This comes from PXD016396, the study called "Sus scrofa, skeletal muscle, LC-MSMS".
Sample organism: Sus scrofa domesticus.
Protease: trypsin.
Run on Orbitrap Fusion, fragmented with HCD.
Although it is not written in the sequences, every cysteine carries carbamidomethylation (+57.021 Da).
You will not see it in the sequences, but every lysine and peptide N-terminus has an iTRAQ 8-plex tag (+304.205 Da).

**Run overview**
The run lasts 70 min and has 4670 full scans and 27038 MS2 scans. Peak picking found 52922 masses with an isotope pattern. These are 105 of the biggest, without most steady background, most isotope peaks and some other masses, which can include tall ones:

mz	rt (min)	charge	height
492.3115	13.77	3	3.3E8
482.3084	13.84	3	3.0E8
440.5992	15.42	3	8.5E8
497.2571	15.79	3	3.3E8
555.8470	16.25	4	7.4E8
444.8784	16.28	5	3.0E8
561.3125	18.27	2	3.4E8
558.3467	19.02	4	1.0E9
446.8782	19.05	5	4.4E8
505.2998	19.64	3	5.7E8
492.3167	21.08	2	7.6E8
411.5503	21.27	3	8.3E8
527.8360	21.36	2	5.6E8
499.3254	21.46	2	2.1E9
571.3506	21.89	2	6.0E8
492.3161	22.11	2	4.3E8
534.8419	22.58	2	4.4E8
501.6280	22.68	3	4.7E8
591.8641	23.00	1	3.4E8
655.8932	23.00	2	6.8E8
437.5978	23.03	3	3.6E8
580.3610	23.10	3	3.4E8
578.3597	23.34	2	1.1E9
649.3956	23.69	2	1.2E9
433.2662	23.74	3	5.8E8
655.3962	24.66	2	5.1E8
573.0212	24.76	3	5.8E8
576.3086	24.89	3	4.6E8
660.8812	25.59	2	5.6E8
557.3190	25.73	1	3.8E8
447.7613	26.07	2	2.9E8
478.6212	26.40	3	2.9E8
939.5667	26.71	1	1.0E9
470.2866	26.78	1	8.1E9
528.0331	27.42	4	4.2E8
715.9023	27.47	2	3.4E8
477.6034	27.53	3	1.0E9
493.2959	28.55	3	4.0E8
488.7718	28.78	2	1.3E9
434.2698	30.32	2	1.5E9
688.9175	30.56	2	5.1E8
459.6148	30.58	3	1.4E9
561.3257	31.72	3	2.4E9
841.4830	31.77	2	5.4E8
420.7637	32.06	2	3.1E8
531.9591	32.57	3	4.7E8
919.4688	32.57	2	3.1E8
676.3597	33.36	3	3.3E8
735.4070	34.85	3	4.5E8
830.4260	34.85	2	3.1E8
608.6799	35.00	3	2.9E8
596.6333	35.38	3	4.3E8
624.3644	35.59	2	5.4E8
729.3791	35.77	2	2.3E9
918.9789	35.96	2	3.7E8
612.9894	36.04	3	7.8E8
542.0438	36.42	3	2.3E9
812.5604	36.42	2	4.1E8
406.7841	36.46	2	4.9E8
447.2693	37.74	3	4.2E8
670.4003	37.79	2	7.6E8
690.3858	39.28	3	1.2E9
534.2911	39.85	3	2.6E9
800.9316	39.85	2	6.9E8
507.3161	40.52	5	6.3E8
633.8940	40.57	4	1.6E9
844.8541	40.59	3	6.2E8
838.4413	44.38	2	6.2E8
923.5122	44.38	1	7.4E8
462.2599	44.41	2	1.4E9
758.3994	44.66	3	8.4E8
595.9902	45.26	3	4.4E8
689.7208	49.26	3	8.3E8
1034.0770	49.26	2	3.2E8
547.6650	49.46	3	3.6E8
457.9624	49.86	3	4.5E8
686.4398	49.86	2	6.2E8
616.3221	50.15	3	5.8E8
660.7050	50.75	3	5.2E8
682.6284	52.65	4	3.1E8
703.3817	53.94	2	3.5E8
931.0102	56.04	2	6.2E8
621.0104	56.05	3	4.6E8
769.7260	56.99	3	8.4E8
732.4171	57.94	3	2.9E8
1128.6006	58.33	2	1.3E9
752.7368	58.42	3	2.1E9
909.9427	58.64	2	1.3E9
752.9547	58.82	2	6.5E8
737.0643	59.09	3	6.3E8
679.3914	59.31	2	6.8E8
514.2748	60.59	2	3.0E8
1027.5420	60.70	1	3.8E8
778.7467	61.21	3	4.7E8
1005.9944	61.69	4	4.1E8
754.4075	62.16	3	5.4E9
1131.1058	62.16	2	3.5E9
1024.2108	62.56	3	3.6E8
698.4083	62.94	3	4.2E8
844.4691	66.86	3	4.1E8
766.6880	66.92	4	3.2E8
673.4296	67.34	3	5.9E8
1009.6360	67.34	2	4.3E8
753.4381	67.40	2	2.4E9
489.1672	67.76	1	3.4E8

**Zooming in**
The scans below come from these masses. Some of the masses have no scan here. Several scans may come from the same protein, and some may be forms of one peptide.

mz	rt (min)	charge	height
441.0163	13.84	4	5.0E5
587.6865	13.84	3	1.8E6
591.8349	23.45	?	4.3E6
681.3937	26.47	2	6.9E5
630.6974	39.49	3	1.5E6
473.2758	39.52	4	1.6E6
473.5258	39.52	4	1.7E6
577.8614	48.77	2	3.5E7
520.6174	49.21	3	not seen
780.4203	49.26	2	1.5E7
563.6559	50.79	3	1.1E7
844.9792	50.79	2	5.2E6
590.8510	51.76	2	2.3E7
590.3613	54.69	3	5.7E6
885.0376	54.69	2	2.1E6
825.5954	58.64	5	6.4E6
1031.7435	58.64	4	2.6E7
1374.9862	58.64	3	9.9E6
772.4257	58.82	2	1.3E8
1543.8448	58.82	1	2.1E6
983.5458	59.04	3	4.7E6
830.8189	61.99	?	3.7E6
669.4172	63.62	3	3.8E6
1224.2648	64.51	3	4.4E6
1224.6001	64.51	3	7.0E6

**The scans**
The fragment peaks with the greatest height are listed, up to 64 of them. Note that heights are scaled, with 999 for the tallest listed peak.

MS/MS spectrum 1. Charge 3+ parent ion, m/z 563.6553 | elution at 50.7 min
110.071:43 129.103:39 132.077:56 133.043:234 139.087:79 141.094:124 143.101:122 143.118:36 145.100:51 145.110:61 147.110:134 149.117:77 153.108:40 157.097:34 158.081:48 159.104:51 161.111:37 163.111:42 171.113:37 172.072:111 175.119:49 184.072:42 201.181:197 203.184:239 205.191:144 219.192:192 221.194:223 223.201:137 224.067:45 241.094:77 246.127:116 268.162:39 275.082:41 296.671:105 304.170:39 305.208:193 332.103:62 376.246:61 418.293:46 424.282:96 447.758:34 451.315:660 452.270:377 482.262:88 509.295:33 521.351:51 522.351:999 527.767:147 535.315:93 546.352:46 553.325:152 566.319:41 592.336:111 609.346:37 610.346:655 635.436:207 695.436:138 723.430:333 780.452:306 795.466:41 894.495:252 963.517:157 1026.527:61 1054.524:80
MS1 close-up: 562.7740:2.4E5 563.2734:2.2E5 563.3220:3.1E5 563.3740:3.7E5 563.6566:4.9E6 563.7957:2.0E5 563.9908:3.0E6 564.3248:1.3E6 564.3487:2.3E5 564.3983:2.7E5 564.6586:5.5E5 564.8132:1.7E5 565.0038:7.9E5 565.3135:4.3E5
Ions assigned: y1 +K at 451.32 | y2 +A at 522.35 | y3 +L at 635.44 | y4 +C at 795.47 | b2 +FT at 553.33 | b3 +G at 610.35 | b4 +L at 723.43 | b5 +G at 780.45 | b6 +N at 894.50 | b7 +C at 1054.52 | b2-H2O at 535.32 | b3-H2O at 592.34 | a1 at 424.28 | a4 at 695.44 | a7 at 1026.53 | internal GL-CO at 143.12 | internal GL at 171.11 | internal GN at 172.07 | internal NC at 275.08 | internal GNC at 332.10 | imm. C(cam) at 133.04
Peptide: FTGLGNCLAK
P(correct): 99%
From: ADP/ATP translocase (SLC25A4, A0A4X1VRN7)

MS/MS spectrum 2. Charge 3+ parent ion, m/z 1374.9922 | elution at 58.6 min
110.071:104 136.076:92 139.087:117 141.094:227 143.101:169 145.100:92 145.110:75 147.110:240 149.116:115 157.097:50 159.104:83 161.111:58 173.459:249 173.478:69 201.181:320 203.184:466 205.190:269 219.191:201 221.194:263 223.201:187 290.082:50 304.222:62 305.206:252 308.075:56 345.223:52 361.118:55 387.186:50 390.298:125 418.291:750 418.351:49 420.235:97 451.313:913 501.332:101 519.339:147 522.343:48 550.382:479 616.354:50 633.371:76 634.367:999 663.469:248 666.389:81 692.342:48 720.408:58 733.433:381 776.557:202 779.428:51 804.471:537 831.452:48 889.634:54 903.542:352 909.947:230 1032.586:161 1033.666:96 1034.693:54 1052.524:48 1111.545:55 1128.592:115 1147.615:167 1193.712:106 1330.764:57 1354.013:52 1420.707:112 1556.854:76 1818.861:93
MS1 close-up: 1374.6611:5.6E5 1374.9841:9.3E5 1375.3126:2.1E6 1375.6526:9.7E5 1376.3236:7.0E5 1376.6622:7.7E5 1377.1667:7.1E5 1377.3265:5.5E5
Ions assigned: y1 +K at 451.31 | y2 +V at 550.38 | y3 +I at 663.47 | y4 +L at 776.56 | y5 +I at 889.63 | y7 +GS at 1033.67 | y8 +C at 1193.71 | y9 +H at 1330.76 | b1 +L at 418.29 | b2 +T at 519.34 | b3 +D at 634.37 | b4 +V at 733.43 | b5 +A at 804.47 | b6 +V at 903.54 | b7 +E at 1032.59 | b8 +D at 1147.62 | b11 +SGE at 1420.71 | b2-H2O at 501.33 | b3-H2O at 616.35 | a1 at 390.30 | internal CEA at 361.12 | internal TDVA at 387.19 | imm. H at 110.07 | imm. Y at 136.08
Peptide: LTDVAVEDSGEYM(+15.99)CEAQNEAGSDHCGSILIVK via the M+1 peak
P(correct): 75%
Also possible: LTDVAVEDSGEYM(+15.99)CEAQN(+0.98)EAGSDHCGSILIVK (prob. 15%)
From: Ig-like domain-containing protein (A0A8D1ISA2)

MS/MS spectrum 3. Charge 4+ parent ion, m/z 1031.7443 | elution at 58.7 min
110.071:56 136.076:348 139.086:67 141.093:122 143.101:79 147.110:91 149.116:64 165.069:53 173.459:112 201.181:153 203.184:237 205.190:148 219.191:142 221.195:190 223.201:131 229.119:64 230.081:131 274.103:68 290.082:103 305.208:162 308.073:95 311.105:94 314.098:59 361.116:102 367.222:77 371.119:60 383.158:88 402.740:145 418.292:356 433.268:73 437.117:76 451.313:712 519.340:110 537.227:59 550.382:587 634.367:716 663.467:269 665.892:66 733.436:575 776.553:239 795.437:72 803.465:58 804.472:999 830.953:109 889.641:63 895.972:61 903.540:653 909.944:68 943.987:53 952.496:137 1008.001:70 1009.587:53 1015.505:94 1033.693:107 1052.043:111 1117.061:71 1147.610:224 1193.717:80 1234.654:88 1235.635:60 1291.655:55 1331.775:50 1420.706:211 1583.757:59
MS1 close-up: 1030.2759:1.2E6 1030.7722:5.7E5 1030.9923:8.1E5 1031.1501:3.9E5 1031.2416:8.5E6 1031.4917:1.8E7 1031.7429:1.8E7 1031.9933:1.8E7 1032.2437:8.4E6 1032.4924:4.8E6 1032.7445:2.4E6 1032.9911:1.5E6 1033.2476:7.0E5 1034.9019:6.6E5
Ions assigned: y1 +K at 451.31 | y2 +V at 550.38 | y3 +I at 663.47 | y4 +L at 776.55 | y5 +I at 889.64 | y7 +GS at 1033.69 | y8 +C at 1193.72 | y9++ +H at 665.89 | y12++ +GSD at 795.44 | y13++ +A at 830.95 | y15++ +NE at 952.50 | y17++ +AQ at 1052.04 | b1 +L at 418.29 | b2 +T at 519.34 | b3 +D at 634.37 | b4 +V at 733.44 | b5 +A at 804.47 | b6 +V at 903.54 | b8 +ED at 1147.61 | b9 +S at 1234.65 | b10 +G at 1291.66 | b11 +E at 1420.71 | b12 +Y at 1583.76 | y15-NH3++ at 943.99 | y16-NH3++ at 1008.00 | internal VE at 229.12 | internal SGE at 274.10 | internal CE at 290.08 | internal M(+15.99)C at 308.07 | internal YM(+15.99) at 311.11 | internal CEA at 361.12 | internal M(+15.99)CE at 437.12 | imm. H at 110.07 | imm. Y at 136.08
Peptide: LTDVAVEDSGEYM(+15.99)CEAQNEAGSDHCGSILIVK via the M+2 peak
P(correct): 98%
From: Ig-like domain-containing protein (A0A8D1ISA2)

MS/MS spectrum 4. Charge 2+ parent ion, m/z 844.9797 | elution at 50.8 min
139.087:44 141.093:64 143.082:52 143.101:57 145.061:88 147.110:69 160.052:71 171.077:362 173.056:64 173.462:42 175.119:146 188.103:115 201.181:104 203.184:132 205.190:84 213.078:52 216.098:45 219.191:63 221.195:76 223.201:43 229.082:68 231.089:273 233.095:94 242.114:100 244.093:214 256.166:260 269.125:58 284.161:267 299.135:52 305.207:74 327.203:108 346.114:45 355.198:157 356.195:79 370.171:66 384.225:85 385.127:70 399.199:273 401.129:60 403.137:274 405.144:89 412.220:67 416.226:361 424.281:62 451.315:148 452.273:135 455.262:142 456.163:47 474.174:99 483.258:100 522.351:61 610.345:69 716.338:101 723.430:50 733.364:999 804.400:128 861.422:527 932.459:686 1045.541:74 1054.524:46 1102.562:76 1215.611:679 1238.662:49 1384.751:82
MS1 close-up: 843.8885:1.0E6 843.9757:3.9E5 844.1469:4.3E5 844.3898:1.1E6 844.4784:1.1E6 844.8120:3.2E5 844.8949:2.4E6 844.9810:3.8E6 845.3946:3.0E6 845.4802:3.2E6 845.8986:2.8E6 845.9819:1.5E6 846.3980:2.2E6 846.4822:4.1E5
Same neutral mass as scan 1, in a different charge state and at about the same time. Recurring here: scan 1's b3, b4, b7, y1 and y2.
Ions assigned: y1 +K at 451.32 | y2 +A at 522.35 | y5++ +NCL at 455.26 | b1 +F at 452.27 | b3 +TG at 610.35 | b4 +L at 723.43 | b7 +GNC at 1054.52 | a1 at 424.28
Peptide: FTGLGNCLAK
P(correct): 90%
From: ADP/ATP translocase (SLC25A4, A0A4X1VRN7)

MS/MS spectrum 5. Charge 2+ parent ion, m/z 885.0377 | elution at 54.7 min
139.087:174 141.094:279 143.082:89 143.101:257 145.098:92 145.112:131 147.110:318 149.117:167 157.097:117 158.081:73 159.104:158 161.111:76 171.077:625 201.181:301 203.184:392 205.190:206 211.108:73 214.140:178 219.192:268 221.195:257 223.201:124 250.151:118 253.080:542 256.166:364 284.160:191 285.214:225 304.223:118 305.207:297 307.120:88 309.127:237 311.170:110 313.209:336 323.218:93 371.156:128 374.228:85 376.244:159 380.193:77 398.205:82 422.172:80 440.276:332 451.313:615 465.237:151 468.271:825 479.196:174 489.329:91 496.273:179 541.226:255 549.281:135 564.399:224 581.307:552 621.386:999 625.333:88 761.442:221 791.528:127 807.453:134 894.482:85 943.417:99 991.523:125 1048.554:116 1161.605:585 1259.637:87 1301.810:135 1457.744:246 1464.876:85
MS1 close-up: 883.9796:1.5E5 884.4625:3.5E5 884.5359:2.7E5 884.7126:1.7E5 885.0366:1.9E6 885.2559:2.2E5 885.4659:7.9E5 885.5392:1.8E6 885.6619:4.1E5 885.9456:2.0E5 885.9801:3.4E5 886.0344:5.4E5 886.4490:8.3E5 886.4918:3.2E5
Ions assigned: y1 +K at 451.31 | y2 +L at 564.40 | y4 +NI at 791.53 | y9 at 1301.81 | b1 +Y at 468.27 | a1 at 440.28
Peptide: YPVNSINILK
P(correct): 90%
From: T-complex protein 1 subunit alpha (A0A8D1D132)

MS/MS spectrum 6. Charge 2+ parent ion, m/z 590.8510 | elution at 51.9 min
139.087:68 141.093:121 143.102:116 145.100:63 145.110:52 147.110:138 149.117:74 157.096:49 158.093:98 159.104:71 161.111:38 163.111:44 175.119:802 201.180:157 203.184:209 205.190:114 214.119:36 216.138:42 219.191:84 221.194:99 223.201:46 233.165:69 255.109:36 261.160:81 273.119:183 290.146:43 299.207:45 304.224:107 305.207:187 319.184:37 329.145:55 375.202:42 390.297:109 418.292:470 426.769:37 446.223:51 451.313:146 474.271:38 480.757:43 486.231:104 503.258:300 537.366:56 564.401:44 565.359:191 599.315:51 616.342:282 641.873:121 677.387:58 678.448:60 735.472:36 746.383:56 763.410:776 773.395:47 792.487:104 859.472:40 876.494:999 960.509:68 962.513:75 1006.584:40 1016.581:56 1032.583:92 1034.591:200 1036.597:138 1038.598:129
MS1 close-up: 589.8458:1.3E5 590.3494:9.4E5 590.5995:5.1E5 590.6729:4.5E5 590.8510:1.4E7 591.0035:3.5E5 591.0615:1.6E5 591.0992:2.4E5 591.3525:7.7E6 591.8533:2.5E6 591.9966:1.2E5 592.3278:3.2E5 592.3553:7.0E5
Ions assigned: y1 +R at 175.12 | y2 +D at 290.15 | y5 +GGV at 503.26 | y6 +L at 616.34 | y7 +F at 763.41 | b3 +IFL at 678.45 | b4 +G at 735.47 | b5 +G at 792.49 | b7 +VD at 1006.58 | y1-NH3 at 158.09 | y2-NH3 at 273.12 | y5-NH3 at 486.23 | y6-NH3 at 599.32 | y7-NH3 at 746.38 | a2 at 537.37 | internal GV at 157.10 | internal GGV at 214.12 | internal FL-CO at 233.17 | internal FL at 261.16 | internal GGVD at 329.15 | internal FLGG at 375.20
Peptide: IFLGGVDR
P(correct): 99%
From: ADP/ATP translocase (SLC25A4, A0A4X1VRN7)

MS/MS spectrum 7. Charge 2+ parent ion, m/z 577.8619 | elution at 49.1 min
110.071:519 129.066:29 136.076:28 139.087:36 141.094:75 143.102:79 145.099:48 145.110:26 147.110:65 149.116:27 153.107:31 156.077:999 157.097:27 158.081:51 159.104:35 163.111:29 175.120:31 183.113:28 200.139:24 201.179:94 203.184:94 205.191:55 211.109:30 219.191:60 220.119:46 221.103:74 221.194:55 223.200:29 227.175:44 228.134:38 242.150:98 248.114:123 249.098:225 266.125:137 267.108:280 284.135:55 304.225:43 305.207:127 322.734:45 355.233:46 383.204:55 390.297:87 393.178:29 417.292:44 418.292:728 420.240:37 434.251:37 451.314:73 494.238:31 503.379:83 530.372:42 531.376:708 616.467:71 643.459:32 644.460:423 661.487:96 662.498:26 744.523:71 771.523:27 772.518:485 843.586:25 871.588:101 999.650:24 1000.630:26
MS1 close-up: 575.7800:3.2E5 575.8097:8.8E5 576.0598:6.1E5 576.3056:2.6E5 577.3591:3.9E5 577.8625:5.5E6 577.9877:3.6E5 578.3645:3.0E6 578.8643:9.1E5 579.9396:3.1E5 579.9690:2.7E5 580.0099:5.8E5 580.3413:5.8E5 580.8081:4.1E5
Ions assigned: y1 +H at 156.08 | y2 +Q at 284.14 | y3 +V at 383.20 | b1 +L at 418.29 | b2 +L at 531.38 | b3 +L at 644.46 | b4 +Q at 772.52 | b5 +V at 871.59 | b6 +Q at 999.65 | y2-H2O at 266.13 | y2-NH3 at 267.11 | y4-NH3 at 494.24 | a1 at 390.30 | a2 at 503.38 | a3 at 616.47 | a4 at 744.52 | internal QV-CO at 200.14 | internal LL at 227.18 | internal QV at 228.13 | internal LQ at 242.15 | internal LLQ at 355.23 | imm. H at 110.07
Peptide: LLLQVQH
P(correct): 98%
From: ADP/ATP translocase (SLC25A4, A0A4X1VRN7)

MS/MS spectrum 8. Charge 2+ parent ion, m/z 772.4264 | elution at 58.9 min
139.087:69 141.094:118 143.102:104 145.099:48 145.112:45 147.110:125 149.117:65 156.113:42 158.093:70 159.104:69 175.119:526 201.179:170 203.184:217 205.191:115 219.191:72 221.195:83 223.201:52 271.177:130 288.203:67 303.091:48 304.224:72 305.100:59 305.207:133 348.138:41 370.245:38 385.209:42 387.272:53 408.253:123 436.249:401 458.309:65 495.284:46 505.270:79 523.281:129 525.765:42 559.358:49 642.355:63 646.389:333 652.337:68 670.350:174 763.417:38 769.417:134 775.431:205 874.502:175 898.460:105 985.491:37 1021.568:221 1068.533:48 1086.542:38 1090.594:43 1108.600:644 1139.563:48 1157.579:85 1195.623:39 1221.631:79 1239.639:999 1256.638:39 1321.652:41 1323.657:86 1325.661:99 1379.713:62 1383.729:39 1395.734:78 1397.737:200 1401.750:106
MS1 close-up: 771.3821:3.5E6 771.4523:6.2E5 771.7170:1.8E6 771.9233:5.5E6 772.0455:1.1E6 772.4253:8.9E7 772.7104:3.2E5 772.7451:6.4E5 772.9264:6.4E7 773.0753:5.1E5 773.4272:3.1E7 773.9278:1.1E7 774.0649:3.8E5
Ions assigned: y1 +R at 175.12 | y2 +L at 288.20 | y3 +V at 387.27 | y4 +A at 458.31 | y5 +T at 559.36 | y6 +S at 646.39 | y7 +E at 775.43 | y8 +V at 874.50 | y9 +F at 1021.57 | y10 +S at 1108.60 | b1 +M at 436.25 | b2 +S at 523.28 | b3 +F at 670.35 | b4 +V at 769.42 | b5 +E at 898.46 | b6 +S at 985.49 | b7 +T at 1086.54 | b8 +A at 1157.58 | b9 +V at 1256.64 | y1-NH3 at 158.09 | y2-NH3 at 271.18 | y3-NH3 at 370.25 | y10-H2O at 1090.59 | b2-H2O at 505.27 | b3-H2O at 652.34 | b7-H2O at 1068.53 | b8-H2O at 1139.56 | a1 at 408.25 | a2 at 495.28 | a3 at 642.36 | p-H2O++ at 763.42
Peptide: MSFVESTAVLR
P(correct): 99%
From: Ig-like domain-containing protein (A0A8D1ISA2)

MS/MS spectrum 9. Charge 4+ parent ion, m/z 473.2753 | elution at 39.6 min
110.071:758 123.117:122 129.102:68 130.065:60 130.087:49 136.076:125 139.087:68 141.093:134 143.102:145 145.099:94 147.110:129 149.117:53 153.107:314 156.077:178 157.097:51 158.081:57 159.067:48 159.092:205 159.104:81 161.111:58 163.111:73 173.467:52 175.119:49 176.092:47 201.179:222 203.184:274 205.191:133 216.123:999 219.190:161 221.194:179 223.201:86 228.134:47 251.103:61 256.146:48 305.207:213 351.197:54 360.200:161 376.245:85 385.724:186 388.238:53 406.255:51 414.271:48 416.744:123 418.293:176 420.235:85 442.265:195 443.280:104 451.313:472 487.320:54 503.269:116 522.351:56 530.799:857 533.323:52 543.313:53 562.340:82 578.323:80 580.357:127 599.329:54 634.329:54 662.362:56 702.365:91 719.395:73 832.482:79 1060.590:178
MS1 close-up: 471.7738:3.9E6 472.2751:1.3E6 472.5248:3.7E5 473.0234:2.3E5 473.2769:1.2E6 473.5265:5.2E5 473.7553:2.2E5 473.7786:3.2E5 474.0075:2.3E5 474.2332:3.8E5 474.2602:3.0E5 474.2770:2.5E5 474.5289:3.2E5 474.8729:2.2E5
Ions assigned: y1 +K at 451.31 | y2 +E at 580.36 | b3 +REE at 719.40 | b3++ at 360.20 | b4 +L at 832.48 | b4++ at 416.74 | b6 +LD at 1060.59 | b6++ at 530.80 | b7++ +H at 599.33 | y2-H2O at 562.34 | b3-NH3 at 702.37 | b3-H2O++ at 351.20 | imm. H at 110.07
Peptide: REELLDHLEK
P(correct): 99%
From: Tropomodulin-1 (TMOD1, A0A4X1UDZ5)

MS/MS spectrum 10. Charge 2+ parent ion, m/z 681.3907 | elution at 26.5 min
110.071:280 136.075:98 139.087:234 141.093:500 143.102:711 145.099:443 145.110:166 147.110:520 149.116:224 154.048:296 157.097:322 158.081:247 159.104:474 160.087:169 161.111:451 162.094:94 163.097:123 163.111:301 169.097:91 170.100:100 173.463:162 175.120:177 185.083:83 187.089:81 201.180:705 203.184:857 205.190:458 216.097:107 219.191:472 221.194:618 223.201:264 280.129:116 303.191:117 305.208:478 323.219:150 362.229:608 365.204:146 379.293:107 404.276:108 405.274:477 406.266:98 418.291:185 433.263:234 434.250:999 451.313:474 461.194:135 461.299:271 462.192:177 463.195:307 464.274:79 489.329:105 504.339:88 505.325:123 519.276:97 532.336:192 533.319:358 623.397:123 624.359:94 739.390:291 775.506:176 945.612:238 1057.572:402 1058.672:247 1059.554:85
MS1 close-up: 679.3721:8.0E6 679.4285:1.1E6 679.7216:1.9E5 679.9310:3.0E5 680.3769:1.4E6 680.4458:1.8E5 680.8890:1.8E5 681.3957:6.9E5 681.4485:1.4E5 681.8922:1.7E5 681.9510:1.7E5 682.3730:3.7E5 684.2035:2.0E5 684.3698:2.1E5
Ions assigned: y1 +K at 451.31 | y3 +TA at 623.40 | b1 +G at 362.23 | b2 +V at 461.30 | b3 +Y at 624.36 | b4 +D at 739.39 | y2-H2O at 504.34 | y2-NH3 at 505.33 | imm. Y at 136.08 | cleaved tag at 305.21
Peptide: GVYDTAK
P(correct): 60%
From: ADP/ATP translocase (SLC25A4, A0A4X1VRN7), if the peptide is right

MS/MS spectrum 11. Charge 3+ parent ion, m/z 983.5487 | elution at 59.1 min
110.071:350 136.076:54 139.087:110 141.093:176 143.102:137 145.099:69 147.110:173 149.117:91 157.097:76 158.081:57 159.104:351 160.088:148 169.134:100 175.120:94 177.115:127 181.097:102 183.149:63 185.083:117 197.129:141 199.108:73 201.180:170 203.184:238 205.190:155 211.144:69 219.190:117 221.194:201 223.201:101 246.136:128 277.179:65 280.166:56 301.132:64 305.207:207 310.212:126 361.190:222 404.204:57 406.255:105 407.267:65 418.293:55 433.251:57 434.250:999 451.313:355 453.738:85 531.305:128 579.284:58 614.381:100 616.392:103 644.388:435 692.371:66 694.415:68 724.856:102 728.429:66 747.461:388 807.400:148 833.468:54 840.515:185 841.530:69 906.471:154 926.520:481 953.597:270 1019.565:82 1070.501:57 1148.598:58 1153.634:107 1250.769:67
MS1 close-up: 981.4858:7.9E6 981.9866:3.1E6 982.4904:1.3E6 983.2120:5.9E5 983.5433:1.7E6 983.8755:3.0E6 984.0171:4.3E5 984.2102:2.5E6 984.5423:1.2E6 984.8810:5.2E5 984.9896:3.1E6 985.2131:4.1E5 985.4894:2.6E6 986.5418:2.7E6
Ions assigned: y1 +K at 451.31 | y2 +Y at 614.38 | y3 +N at 728.43 | y5 +PT at 926.52 | y8 +GGI at 1153.63 | b1 +E at 434.25 | b2 +P at 531.31 | b3 +I at 644.39 | b5 +PV at 840.52 | b6 +L at 953.60 | b9 +PTV at 1250.77 | b10++ +H at 694.42 | a1 at 406.26 | a3 at 616.39 | internal PV-CO at 169.13 | internal PT-H2O at 181.10 | internal PI-CO at 183.15 | internal PV at 197.13 | internal PT at 199.11 | internal PI at 211.14 | internal IPV at 310.21 | internal PIPV at 407.27 | imm. H at 110.07 | imm. Y at 136.08
Peptide: EPIPVLPTVHYNMGGIPTNYK
P(correct): 90%
From: Succinate dehydrogenase [ubiquinone] flavoprotein subunit, mitochondrial (SDHA, Q0QF01)

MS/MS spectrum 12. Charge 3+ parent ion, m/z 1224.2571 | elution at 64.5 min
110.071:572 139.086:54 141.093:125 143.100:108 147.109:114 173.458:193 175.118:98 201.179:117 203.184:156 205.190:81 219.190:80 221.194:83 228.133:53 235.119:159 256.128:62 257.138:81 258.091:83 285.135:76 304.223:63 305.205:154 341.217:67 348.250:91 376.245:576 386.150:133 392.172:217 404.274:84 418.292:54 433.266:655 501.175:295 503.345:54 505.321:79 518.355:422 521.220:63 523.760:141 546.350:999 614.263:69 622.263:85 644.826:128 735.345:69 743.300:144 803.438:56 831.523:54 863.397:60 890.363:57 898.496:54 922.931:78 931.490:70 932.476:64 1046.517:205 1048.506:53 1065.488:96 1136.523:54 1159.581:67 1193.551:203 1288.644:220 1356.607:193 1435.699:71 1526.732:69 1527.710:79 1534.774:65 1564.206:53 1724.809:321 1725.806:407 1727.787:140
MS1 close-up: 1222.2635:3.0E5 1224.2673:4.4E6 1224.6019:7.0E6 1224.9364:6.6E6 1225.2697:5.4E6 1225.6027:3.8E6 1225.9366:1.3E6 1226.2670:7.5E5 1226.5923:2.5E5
Ions assigned: y1 +R at 175.12 | y3 +GC at 392.17 | y4 +E at 521.22 | y5 +T at 622.26 | y6 +I at 735.35 | y9 +GCL at 1065.49 | y10 +A at 1136.52 | y11 +G at 1193.55 | y12 +Y at 1356.61 | y14 +GI at 1526.73 | y16 +PT at 1724.81 | b1 +A at 376.25 | b2 +G at 433.27 | b3 +L at 546.35 | b5 +PC at 803.44 | b6 +Q at 931.49 | b7 +D at 1046.52 | b9 +LE at 1288.64 | b10 +F at 1435.70 | b11 +V at 1534.77 | y17-NH3++ at 922.93 | a1 at 348.25 | a3 at 518.36 | internal VQ at 228.13 | internal HP at 235.12 | internal PTG at 256.13 | internal FH-CO at 257.14 | internal PC at 258.09 | internal FH at 285.14 | internal PCQ at 386.15 | internal PCQD at 501.18 | internal PCQDL at 614.26 | internal PCQDLE at 743.30 | imm. H at 110.07 | y16 isotope at 1725.81
Peptide: AGLPCQDLEFVQFHPTGIYGAGCLITEGCR
P(correct): 99%
From: Succinate dehydrogenase [ubiquinone] flavoprotein subunit, mitochondrial (SDHA, Q0QF01)

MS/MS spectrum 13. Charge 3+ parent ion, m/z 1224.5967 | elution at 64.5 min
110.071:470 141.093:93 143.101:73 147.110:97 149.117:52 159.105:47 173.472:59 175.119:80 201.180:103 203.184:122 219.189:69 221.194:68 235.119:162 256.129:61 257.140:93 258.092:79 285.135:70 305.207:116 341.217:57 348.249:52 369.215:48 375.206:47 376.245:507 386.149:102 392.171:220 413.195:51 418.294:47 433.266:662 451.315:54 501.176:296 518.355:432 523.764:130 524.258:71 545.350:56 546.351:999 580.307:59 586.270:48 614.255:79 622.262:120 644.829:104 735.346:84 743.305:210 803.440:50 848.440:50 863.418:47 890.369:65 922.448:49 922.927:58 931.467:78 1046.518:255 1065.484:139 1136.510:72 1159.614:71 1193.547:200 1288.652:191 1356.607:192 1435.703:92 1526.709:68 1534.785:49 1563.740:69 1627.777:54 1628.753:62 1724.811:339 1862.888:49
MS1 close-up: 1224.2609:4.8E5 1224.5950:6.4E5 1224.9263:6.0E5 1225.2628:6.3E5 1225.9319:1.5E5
Ions assigned: y1 +R at 175.12 | y3 +GC at 392.17 | y5 +TE at 622.26 | y6 +I at 735.35 | y7 +L at 848.44 | y9 +GC at 1065.48 | y10 +A at 1136.51 | y11 +G at 1193.55 | y12 +Y at 1356.61 | y14 +GI at 1526.71 | y15 +T at 1627.78 | y16 +P at 1724.81 | b1 +A at 376.25 | b2 +G at 433.27 | b3 +L at 546.35 | b5 +PC at 803.44 | b7 +QD at 1046.52 | b8 +L at 1159.61 | b9 +E at 1288.65 | b10 +F at 1435.70 | b11 +V at 1534.79 | y17-NH3++ at 922.93 | a1 at 348.25 | a3 at 518.36 | internal HP at 235.12 | internal PTG at 256.13 | internal FH-CO at 257.14 | internal PC at 258.09 | internal FH at 285.14 | internal PTGI at 369.22 | internal FVQ at 375.21 | internal PCQ at 386.15 | internal QFH at 413.20 | internal PCQD at 501.18 | internal PCQDLE at 743.31 | imm. H at 110.07
Peptide: AGLPCQDLEFVQFHPTGIYGAGCLITEGCR via the M+1 peak
P(correct): 98%
From: Succinate dehydrogenase [ubiquinone] flavoprotein subunit, mitochondrial (SDHA, Q0QF01)

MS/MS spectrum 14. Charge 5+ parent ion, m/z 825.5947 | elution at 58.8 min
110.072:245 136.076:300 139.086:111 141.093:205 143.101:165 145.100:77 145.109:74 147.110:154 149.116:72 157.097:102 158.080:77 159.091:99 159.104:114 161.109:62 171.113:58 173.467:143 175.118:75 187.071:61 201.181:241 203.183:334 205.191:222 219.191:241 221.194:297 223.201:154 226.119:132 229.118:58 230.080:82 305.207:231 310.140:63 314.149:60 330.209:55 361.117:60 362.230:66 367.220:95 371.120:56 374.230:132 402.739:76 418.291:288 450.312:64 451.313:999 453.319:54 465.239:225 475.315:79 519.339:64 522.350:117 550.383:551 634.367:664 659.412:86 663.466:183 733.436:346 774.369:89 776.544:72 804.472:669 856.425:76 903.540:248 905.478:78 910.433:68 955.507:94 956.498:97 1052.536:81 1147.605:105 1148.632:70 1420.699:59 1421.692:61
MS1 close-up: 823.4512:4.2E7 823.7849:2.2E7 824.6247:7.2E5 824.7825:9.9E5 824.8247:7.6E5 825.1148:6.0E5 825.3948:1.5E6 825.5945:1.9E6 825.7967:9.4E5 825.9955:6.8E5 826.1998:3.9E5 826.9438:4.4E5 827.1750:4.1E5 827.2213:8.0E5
Ions assigned: y1 +K at 451.31 | y2 +V at 550.38 | y3 +I at 663.47 | y4 +L at 776.54 | b1 +L at 418.29 | b2 +T at 519.34 | b3 +D at 634.37 | b4 +V at 733.44 | b5 +A at 804.47 | b6 +V at 903.54 | b8 +ED at 1147.61 | b11 +SGE at 1420.70 | internal VA at 171.11 | internal GE at 187.07 | internal VE at 229.12 | internal CEA at 361.12 | imm. H at 110.07 | imm. Y at 136.08 | b11 isotope at 1421.69
Peptide: LTDVAVEDSGEYM(+15.99)CEAQNEAGSDHCGSILIVK via the M+2 peak
P(correct): 55%
Also possible: LTDVAVEDSGEYM(+15.99)CEAQN(+0.98)EAGSDHCGSILIVK via the M+1 peak (prob. 20%); LTDVAVEDSGEYMCEAQNEAGSDH(+15.99)CGSILIVK via the M+2 peak (prob. 5%)
From: Ig-like domain-containing protein (A0A8D1ISA2)

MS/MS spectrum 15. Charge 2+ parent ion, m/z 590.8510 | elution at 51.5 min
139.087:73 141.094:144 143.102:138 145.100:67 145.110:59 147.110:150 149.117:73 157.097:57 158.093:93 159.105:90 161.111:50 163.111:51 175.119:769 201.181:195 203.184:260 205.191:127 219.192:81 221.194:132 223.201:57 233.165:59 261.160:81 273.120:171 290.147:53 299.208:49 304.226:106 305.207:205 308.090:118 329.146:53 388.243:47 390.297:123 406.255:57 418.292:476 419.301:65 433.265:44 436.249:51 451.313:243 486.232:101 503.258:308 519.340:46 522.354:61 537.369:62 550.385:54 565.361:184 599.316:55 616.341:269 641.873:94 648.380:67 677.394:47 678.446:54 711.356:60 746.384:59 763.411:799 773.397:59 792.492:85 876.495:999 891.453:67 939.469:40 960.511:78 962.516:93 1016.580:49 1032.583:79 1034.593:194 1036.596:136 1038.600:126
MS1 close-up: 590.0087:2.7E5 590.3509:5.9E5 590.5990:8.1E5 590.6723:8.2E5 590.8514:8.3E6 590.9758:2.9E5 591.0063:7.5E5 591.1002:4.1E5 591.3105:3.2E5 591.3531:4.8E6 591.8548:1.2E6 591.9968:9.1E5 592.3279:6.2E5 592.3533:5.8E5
The same precursor as scan 6 and at about the same time. Shared peaks include that scan's b3, b5, y1, y2, y5, y6 and y7.
Ions assigned: y1 +R at 175.12 | y2 +D at 290.15 | y5 +GGV at 503.26 | y6 +L at 616.34 | y7 +F at 763.41 | b1 +I at 418.29 | b2 +F at 565.36 | b3 +L at 678.45 | b5 +GG at 792.49 | y1-NH3 at 158.09 | y2-NH3 at 273.12 | y5-NH3 at 486.23 | y6-NH3 at 599.32 | y7-NH3 at 746.38 | a1 at 390.30 | a2 at 537.37 | internal GV at 157.10 | internal FL-CO at 233.17 | internal FL at 261.16 | internal GGVD at 329.15
Peptide: IFLGGVDR
P(correct): 99%
From: ADP/ATP translocase (SLC25A4, A0A4X1VRN7)

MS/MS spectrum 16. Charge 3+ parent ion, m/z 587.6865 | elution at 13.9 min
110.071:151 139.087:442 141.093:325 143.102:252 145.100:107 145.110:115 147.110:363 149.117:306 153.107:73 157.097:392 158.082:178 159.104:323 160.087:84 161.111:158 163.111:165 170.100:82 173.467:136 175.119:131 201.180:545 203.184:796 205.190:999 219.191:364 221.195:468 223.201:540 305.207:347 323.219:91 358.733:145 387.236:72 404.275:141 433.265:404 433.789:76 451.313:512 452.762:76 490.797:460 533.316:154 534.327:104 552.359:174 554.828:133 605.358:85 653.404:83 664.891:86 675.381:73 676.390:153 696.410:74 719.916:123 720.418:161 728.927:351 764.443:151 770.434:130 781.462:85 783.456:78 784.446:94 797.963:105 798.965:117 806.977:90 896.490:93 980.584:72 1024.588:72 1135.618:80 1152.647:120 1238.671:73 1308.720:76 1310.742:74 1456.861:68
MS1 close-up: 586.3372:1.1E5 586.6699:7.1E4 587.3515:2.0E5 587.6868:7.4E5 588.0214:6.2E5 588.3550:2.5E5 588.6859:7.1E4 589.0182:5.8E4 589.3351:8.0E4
Ions assigned: y1 +K at 451.31 | y2 +T at 552.36 | y3 +T at 653.40 | y4 +Q at 781.46 | y5 +D at 896.49 | y6++ +K at 664.89 | b1 +Q at 433.27 | b3 +KD at 980.58 | b3++ at 490.80 | b4++ +Q at 554.83 | b5++ +T at 605.36 | b6 +T at 1310.74 | y4-NH3 at 764.44 | cleaved tag at 305.21
Peptide: QKDQTTK
P(correct): 99%
From: Tropomodulin-1 (TMOD1, A0A4X1UDZ5)

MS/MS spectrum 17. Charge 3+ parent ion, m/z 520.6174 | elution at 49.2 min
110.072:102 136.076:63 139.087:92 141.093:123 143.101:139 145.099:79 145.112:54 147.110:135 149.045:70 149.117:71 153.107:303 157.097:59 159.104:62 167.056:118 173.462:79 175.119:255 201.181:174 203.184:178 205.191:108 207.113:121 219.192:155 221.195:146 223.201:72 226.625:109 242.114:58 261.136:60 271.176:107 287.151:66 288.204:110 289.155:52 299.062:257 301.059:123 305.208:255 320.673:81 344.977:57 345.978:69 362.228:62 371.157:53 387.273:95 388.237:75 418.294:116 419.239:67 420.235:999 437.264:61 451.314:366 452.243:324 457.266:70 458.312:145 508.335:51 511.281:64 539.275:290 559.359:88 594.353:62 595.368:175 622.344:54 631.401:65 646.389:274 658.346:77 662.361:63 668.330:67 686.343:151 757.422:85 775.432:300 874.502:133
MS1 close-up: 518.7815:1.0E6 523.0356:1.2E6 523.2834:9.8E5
Compared with scan 8, the neutral mass is about 15.99 Da heavier. Recurring here: that scan's y1, y2, y3, y4, y5, y6, y7 and y8. Shifted by that mass: that scan's b1 to 452.24, b2 to 539.28, b3 to 686.34.
Ions assigned: y1 +R at 175.12 | y2 +L at 288.20 | y3 +V at 387.27 | y4 +A at 458.31 | y5 +T at 559.36 | y6 +S at 646.39 | y7 +E at 775.43 | y8 +V at 874.50 | y9++ +F at 511.28 | b1 +M(+15.99) at 452.24 | b2 +S at 539.28 | b3 +F at 686.34 | y2-NH3 at 271.18 | y7-H2O at 757.42 | b3-H2O at 668.33 | a3 at 658.35
Peptide: M(+15.99)SFVESTAVLR
P(correct): 99%
From: Ig-like domain-containing protein (A0A8D1ISA2)

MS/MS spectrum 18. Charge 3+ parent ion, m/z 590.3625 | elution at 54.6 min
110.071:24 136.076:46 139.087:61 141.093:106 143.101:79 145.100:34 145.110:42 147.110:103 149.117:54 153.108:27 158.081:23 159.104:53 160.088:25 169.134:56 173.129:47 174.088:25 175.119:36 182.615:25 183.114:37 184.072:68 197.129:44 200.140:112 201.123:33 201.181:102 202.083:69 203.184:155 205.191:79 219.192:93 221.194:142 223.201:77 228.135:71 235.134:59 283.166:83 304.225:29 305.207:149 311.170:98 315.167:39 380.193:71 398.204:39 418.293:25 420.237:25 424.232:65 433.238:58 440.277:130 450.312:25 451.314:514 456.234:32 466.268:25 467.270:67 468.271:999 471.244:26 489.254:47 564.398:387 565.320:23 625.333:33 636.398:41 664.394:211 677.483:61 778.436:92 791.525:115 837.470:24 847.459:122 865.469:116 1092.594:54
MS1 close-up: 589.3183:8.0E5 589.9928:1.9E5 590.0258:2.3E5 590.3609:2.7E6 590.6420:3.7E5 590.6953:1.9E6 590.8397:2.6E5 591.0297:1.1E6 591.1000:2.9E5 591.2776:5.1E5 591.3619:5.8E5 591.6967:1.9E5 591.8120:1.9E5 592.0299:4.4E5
The same neutral mass as scan 5, at another charge and at about the same time. Recurring here: scan 5's b1, y1, y2 and y4.
Ions assigned: y1 +K at 451.31 | y2 +L at 564.40 | y3 +I at 677.48 | y4 +N at 791.53 | b1 +Y at 468.27 | b2 +P at 565.32 | b3 +V at 664.39 | b4 +N at 778.44 | b5 +S at 865.47 | b7 +IN at 1092.59 | b5-H2O at 847.46 | a1 at 440.28 | a3 at 636.40 | a5 at 837.47 | internal PV-CO at 169.13 | internal SI-CO at 173.13 | internal NS-CO at 174.09 | internal SI-H2O at 183.11 | internal NS-H2O at 184.07 | internal PV at 197.13 | internal IN-CO at 200.14 | internal SI at 201.12 | internal NS at 202.08 | internal IN at 228.14 | internal PVN at 311.17 | internal NSI at 315.17 | internal PVNS at 398.20 | imm. Y at 136.08
Peptide: YPVNSINILK
P(correct): 99%
From: T-complex protein 1 subunit alpha (A0A8D1D132)

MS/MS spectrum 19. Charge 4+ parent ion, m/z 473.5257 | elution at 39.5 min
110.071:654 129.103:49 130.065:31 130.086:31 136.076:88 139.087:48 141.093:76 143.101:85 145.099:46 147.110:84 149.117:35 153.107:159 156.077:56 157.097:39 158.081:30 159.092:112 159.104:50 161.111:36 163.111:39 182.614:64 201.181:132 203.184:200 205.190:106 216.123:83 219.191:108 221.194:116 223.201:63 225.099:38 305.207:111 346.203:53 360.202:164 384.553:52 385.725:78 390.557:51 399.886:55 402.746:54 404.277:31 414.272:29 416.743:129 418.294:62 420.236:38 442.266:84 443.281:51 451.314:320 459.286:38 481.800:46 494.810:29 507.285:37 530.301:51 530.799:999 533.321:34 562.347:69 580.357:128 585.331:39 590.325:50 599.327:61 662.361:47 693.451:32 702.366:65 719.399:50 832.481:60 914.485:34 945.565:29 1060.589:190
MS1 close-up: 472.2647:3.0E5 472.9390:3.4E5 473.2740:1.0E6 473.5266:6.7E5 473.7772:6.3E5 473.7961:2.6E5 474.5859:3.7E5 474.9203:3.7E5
Ions assigned: y1 +K at 451.31 | y2 +E at 580.36 | b3 +REE at 719.40 | b3++ at 360.20 | b4 +L at 832.48 | b4++ at 416.74 | b5 +L at 945.57 | b6 +D at 1060.59 | b6++ at 530.80 | b7++ +H at 599.33 | b7+++ at 399.89 | y2-H2O at 562.35 | b3-NH3 at 702.37 | b7-H2O++ at 590.33 | imm. H at 110.07
Peptide: REELLDHLEK via the M+1 peak
P(correct): 99%
From: Tropomodulin-1 (TMOD1, A0A4X1UDZ5)

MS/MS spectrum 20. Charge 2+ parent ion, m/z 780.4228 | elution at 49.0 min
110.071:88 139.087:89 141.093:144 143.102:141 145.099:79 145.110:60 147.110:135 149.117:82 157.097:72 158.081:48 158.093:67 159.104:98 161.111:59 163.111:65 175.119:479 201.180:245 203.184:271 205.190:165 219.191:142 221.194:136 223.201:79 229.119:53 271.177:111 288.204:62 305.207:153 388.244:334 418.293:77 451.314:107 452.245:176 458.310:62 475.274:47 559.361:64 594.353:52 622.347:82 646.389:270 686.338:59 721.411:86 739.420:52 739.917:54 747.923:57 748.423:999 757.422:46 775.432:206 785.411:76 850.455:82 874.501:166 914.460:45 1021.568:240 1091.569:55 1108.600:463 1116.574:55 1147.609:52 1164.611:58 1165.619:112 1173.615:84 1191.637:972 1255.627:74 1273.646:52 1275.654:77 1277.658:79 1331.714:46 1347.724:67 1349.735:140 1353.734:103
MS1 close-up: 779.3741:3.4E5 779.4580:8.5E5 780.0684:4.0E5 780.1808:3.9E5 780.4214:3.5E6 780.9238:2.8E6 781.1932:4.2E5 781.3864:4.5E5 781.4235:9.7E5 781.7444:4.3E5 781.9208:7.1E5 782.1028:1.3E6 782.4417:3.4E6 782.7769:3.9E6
The same neutral mass as scan 17, in a different charge state and at about the same time. The peaks in common include scan 17's b1, y1, y2, y4, y5, y6, y7 and y8.
Ions assigned: y1 +R at 175.12 | y2 +L at 288.20 | y4 +AV at 458.31 | y5 +T at 559.36 | y6 +S at 646.39 | y7 +E at 775.43 | y8 +V at 874.50 | y9 +F at 1021.57 | y10 +S at 1108.60 | b1 +M(+15.99) at 452.25 | b4 +SFV at 785.41 | b5 +E at 914.46 | y1-NH3 at 158.09 | y2-NH3 at 271.18 | y7-H2O at 757.42 | y10-NH3 at 1091.57 | b3-CH4SO at 622.35 | p-CH4SO++ at 748.42
Peptide: M(+15.99)SFVESTAVLR
P(correct): 99%
From: Ig-like domain-containing protein (A0A8D1ISA2)

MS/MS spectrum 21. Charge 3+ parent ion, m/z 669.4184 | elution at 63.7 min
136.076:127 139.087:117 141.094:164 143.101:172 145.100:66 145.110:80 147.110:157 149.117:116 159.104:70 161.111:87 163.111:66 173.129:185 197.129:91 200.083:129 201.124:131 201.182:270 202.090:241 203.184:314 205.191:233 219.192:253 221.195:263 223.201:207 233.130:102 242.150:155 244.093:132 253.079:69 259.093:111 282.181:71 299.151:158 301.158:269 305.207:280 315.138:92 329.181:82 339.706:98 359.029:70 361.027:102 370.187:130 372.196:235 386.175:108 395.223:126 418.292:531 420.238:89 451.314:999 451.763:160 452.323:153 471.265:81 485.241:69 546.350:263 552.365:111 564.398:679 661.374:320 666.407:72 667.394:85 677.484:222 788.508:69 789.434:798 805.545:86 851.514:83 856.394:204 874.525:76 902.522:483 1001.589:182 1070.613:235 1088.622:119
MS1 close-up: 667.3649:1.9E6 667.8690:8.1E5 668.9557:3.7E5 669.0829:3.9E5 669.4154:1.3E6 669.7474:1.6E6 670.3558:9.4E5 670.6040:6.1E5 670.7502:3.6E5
Ions assigned: y1 +K at 451.31 | y2 +L at 564.40 | y3 +I at 677.48 | y4 +Q at 805.55 | b1 +I at 418.29 | b2 +Q at 546.35 | b3 +D at 661.37 | b4 +Q at 789.43 | b5 +L at 902.52 | b6 +V at 1001.59 | b7 +S at 1088.62 | y4-NH3 at 788.51 | b7-H2O at 1070.61 | a5 at 874.53 | internal QL at 242.15 | internal QD at 244.09 | internal SLQ at 329.18 | cleaved tag at 305.21
Peptide: IQDQLVSLQILK
P(correct): 99%
From: Ig-like domain-containing protein (A0A8D1ISA2)

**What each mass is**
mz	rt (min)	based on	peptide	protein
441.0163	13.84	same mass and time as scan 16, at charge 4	QKDQTTK	TMOD1
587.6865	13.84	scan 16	QKDQTTK	TMOD1
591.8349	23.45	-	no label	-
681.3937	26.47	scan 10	GVYDTAK (uncertain)	SLC25A4, if the peptide is right
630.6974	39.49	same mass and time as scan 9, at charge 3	REELLDHLEK	TMOD1
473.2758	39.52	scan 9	REELLDHLEK	TMOD1
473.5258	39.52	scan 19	REELLDHLEK via the M+1 peak	TMOD1
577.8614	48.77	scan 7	LLLQVQH	SLC25A4
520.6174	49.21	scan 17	M(+15.99)SFVESTAVLR	Ig-like domain-containing protein (A0A8D1ISA2)
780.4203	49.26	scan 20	M(+15.99)SFVESTAVLR	Ig-like domain-containing protein (A0A8D1ISA2)
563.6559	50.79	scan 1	FTGLGNCLAK	SLC25A4
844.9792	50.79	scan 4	FTGLGNCLAK	SLC25A4
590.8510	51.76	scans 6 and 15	IFLGGVDR	SLC25A4
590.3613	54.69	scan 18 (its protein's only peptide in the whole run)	YPVNSINILK	T-complex protein 1 subunit alpha (A0A8D1D132) (rests on one peptide)
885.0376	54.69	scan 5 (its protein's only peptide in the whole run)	YPVNSINILK	T-complex protein 1 subunit alpha (A0A8D1D132) (rests on one peptide)
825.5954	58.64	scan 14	LTDVAVEDSGEYM(+15.99)CEAQNEAGSDHCGSILIVK via the M+2 peak (modification uncertain)	Ig-like domain-containing protein (A0A8D1ISA2)
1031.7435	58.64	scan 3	LTDVAVEDSGEYM(+15.99)CEAQNEAGSDHCGSILIVK via the M+2 peak	Ig-like domain-containing protein (A0A8D1ISA2)
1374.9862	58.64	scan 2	LTDVAVEDSGEYM(+15.99)CEAQNEAGSDHCGSILIVK via the M+1 peak (uncertain)	Ig-like domain-containing protein (A0A8D1ISA2)
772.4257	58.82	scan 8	MSFVESTAVLR	Ig-like domain-containing protein (A0A8D1ISA2)
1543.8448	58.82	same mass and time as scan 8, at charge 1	MSFVESTAVLR	Ig-like domain-containing protein (A0A8D1ISA2)
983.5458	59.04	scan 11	EPIPVLPTVHYNMGGIPTNYK	SDHA
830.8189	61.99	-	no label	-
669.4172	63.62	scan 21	IQDQLVSLQILK	Ig-like domain-containing protein (A0A8D1ISA2)
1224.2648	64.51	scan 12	AGLPCQDLEFVQFHPTGIYGAGCLITEGCR	SDHA
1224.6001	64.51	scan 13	AGLPCQDLEFVQFHPTGIYGAGCLITEGCR via the M+1 peak	SDHA

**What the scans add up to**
- Scans 1, 4, 6, 7 and 15: 3 peptides of ADP/ATP translocase (SLC25A4, A0A4X1VRN7). These scans cover residues 34-40, 98-105 and 154-163 of its 298 residues. Scan 10 may belong here too.
- Scans 2, 3, 8, 14, 17, 20 and 21: 3 peptides of Ig-like domain-containing protein (A0A8D1ISA2). These scans cover residues 307-349 and 402-413 of its 545 residues.
- Scans 9, 16 and 19: 2 peptides of Tropomodulin-1 (TMOD1, A0A4X1UDZ5). These scans cover residues 50-56 and 64-73 of its 359 residues.
- Scans 11, 12 and 13: 2 peptides of Succinate dehydrogenase [ubiquinone] flavoprotein subunit, mitochondrial (SDHA, Q0QF01). These scans cover residues 283-312 and 398-418 of its 664 residues.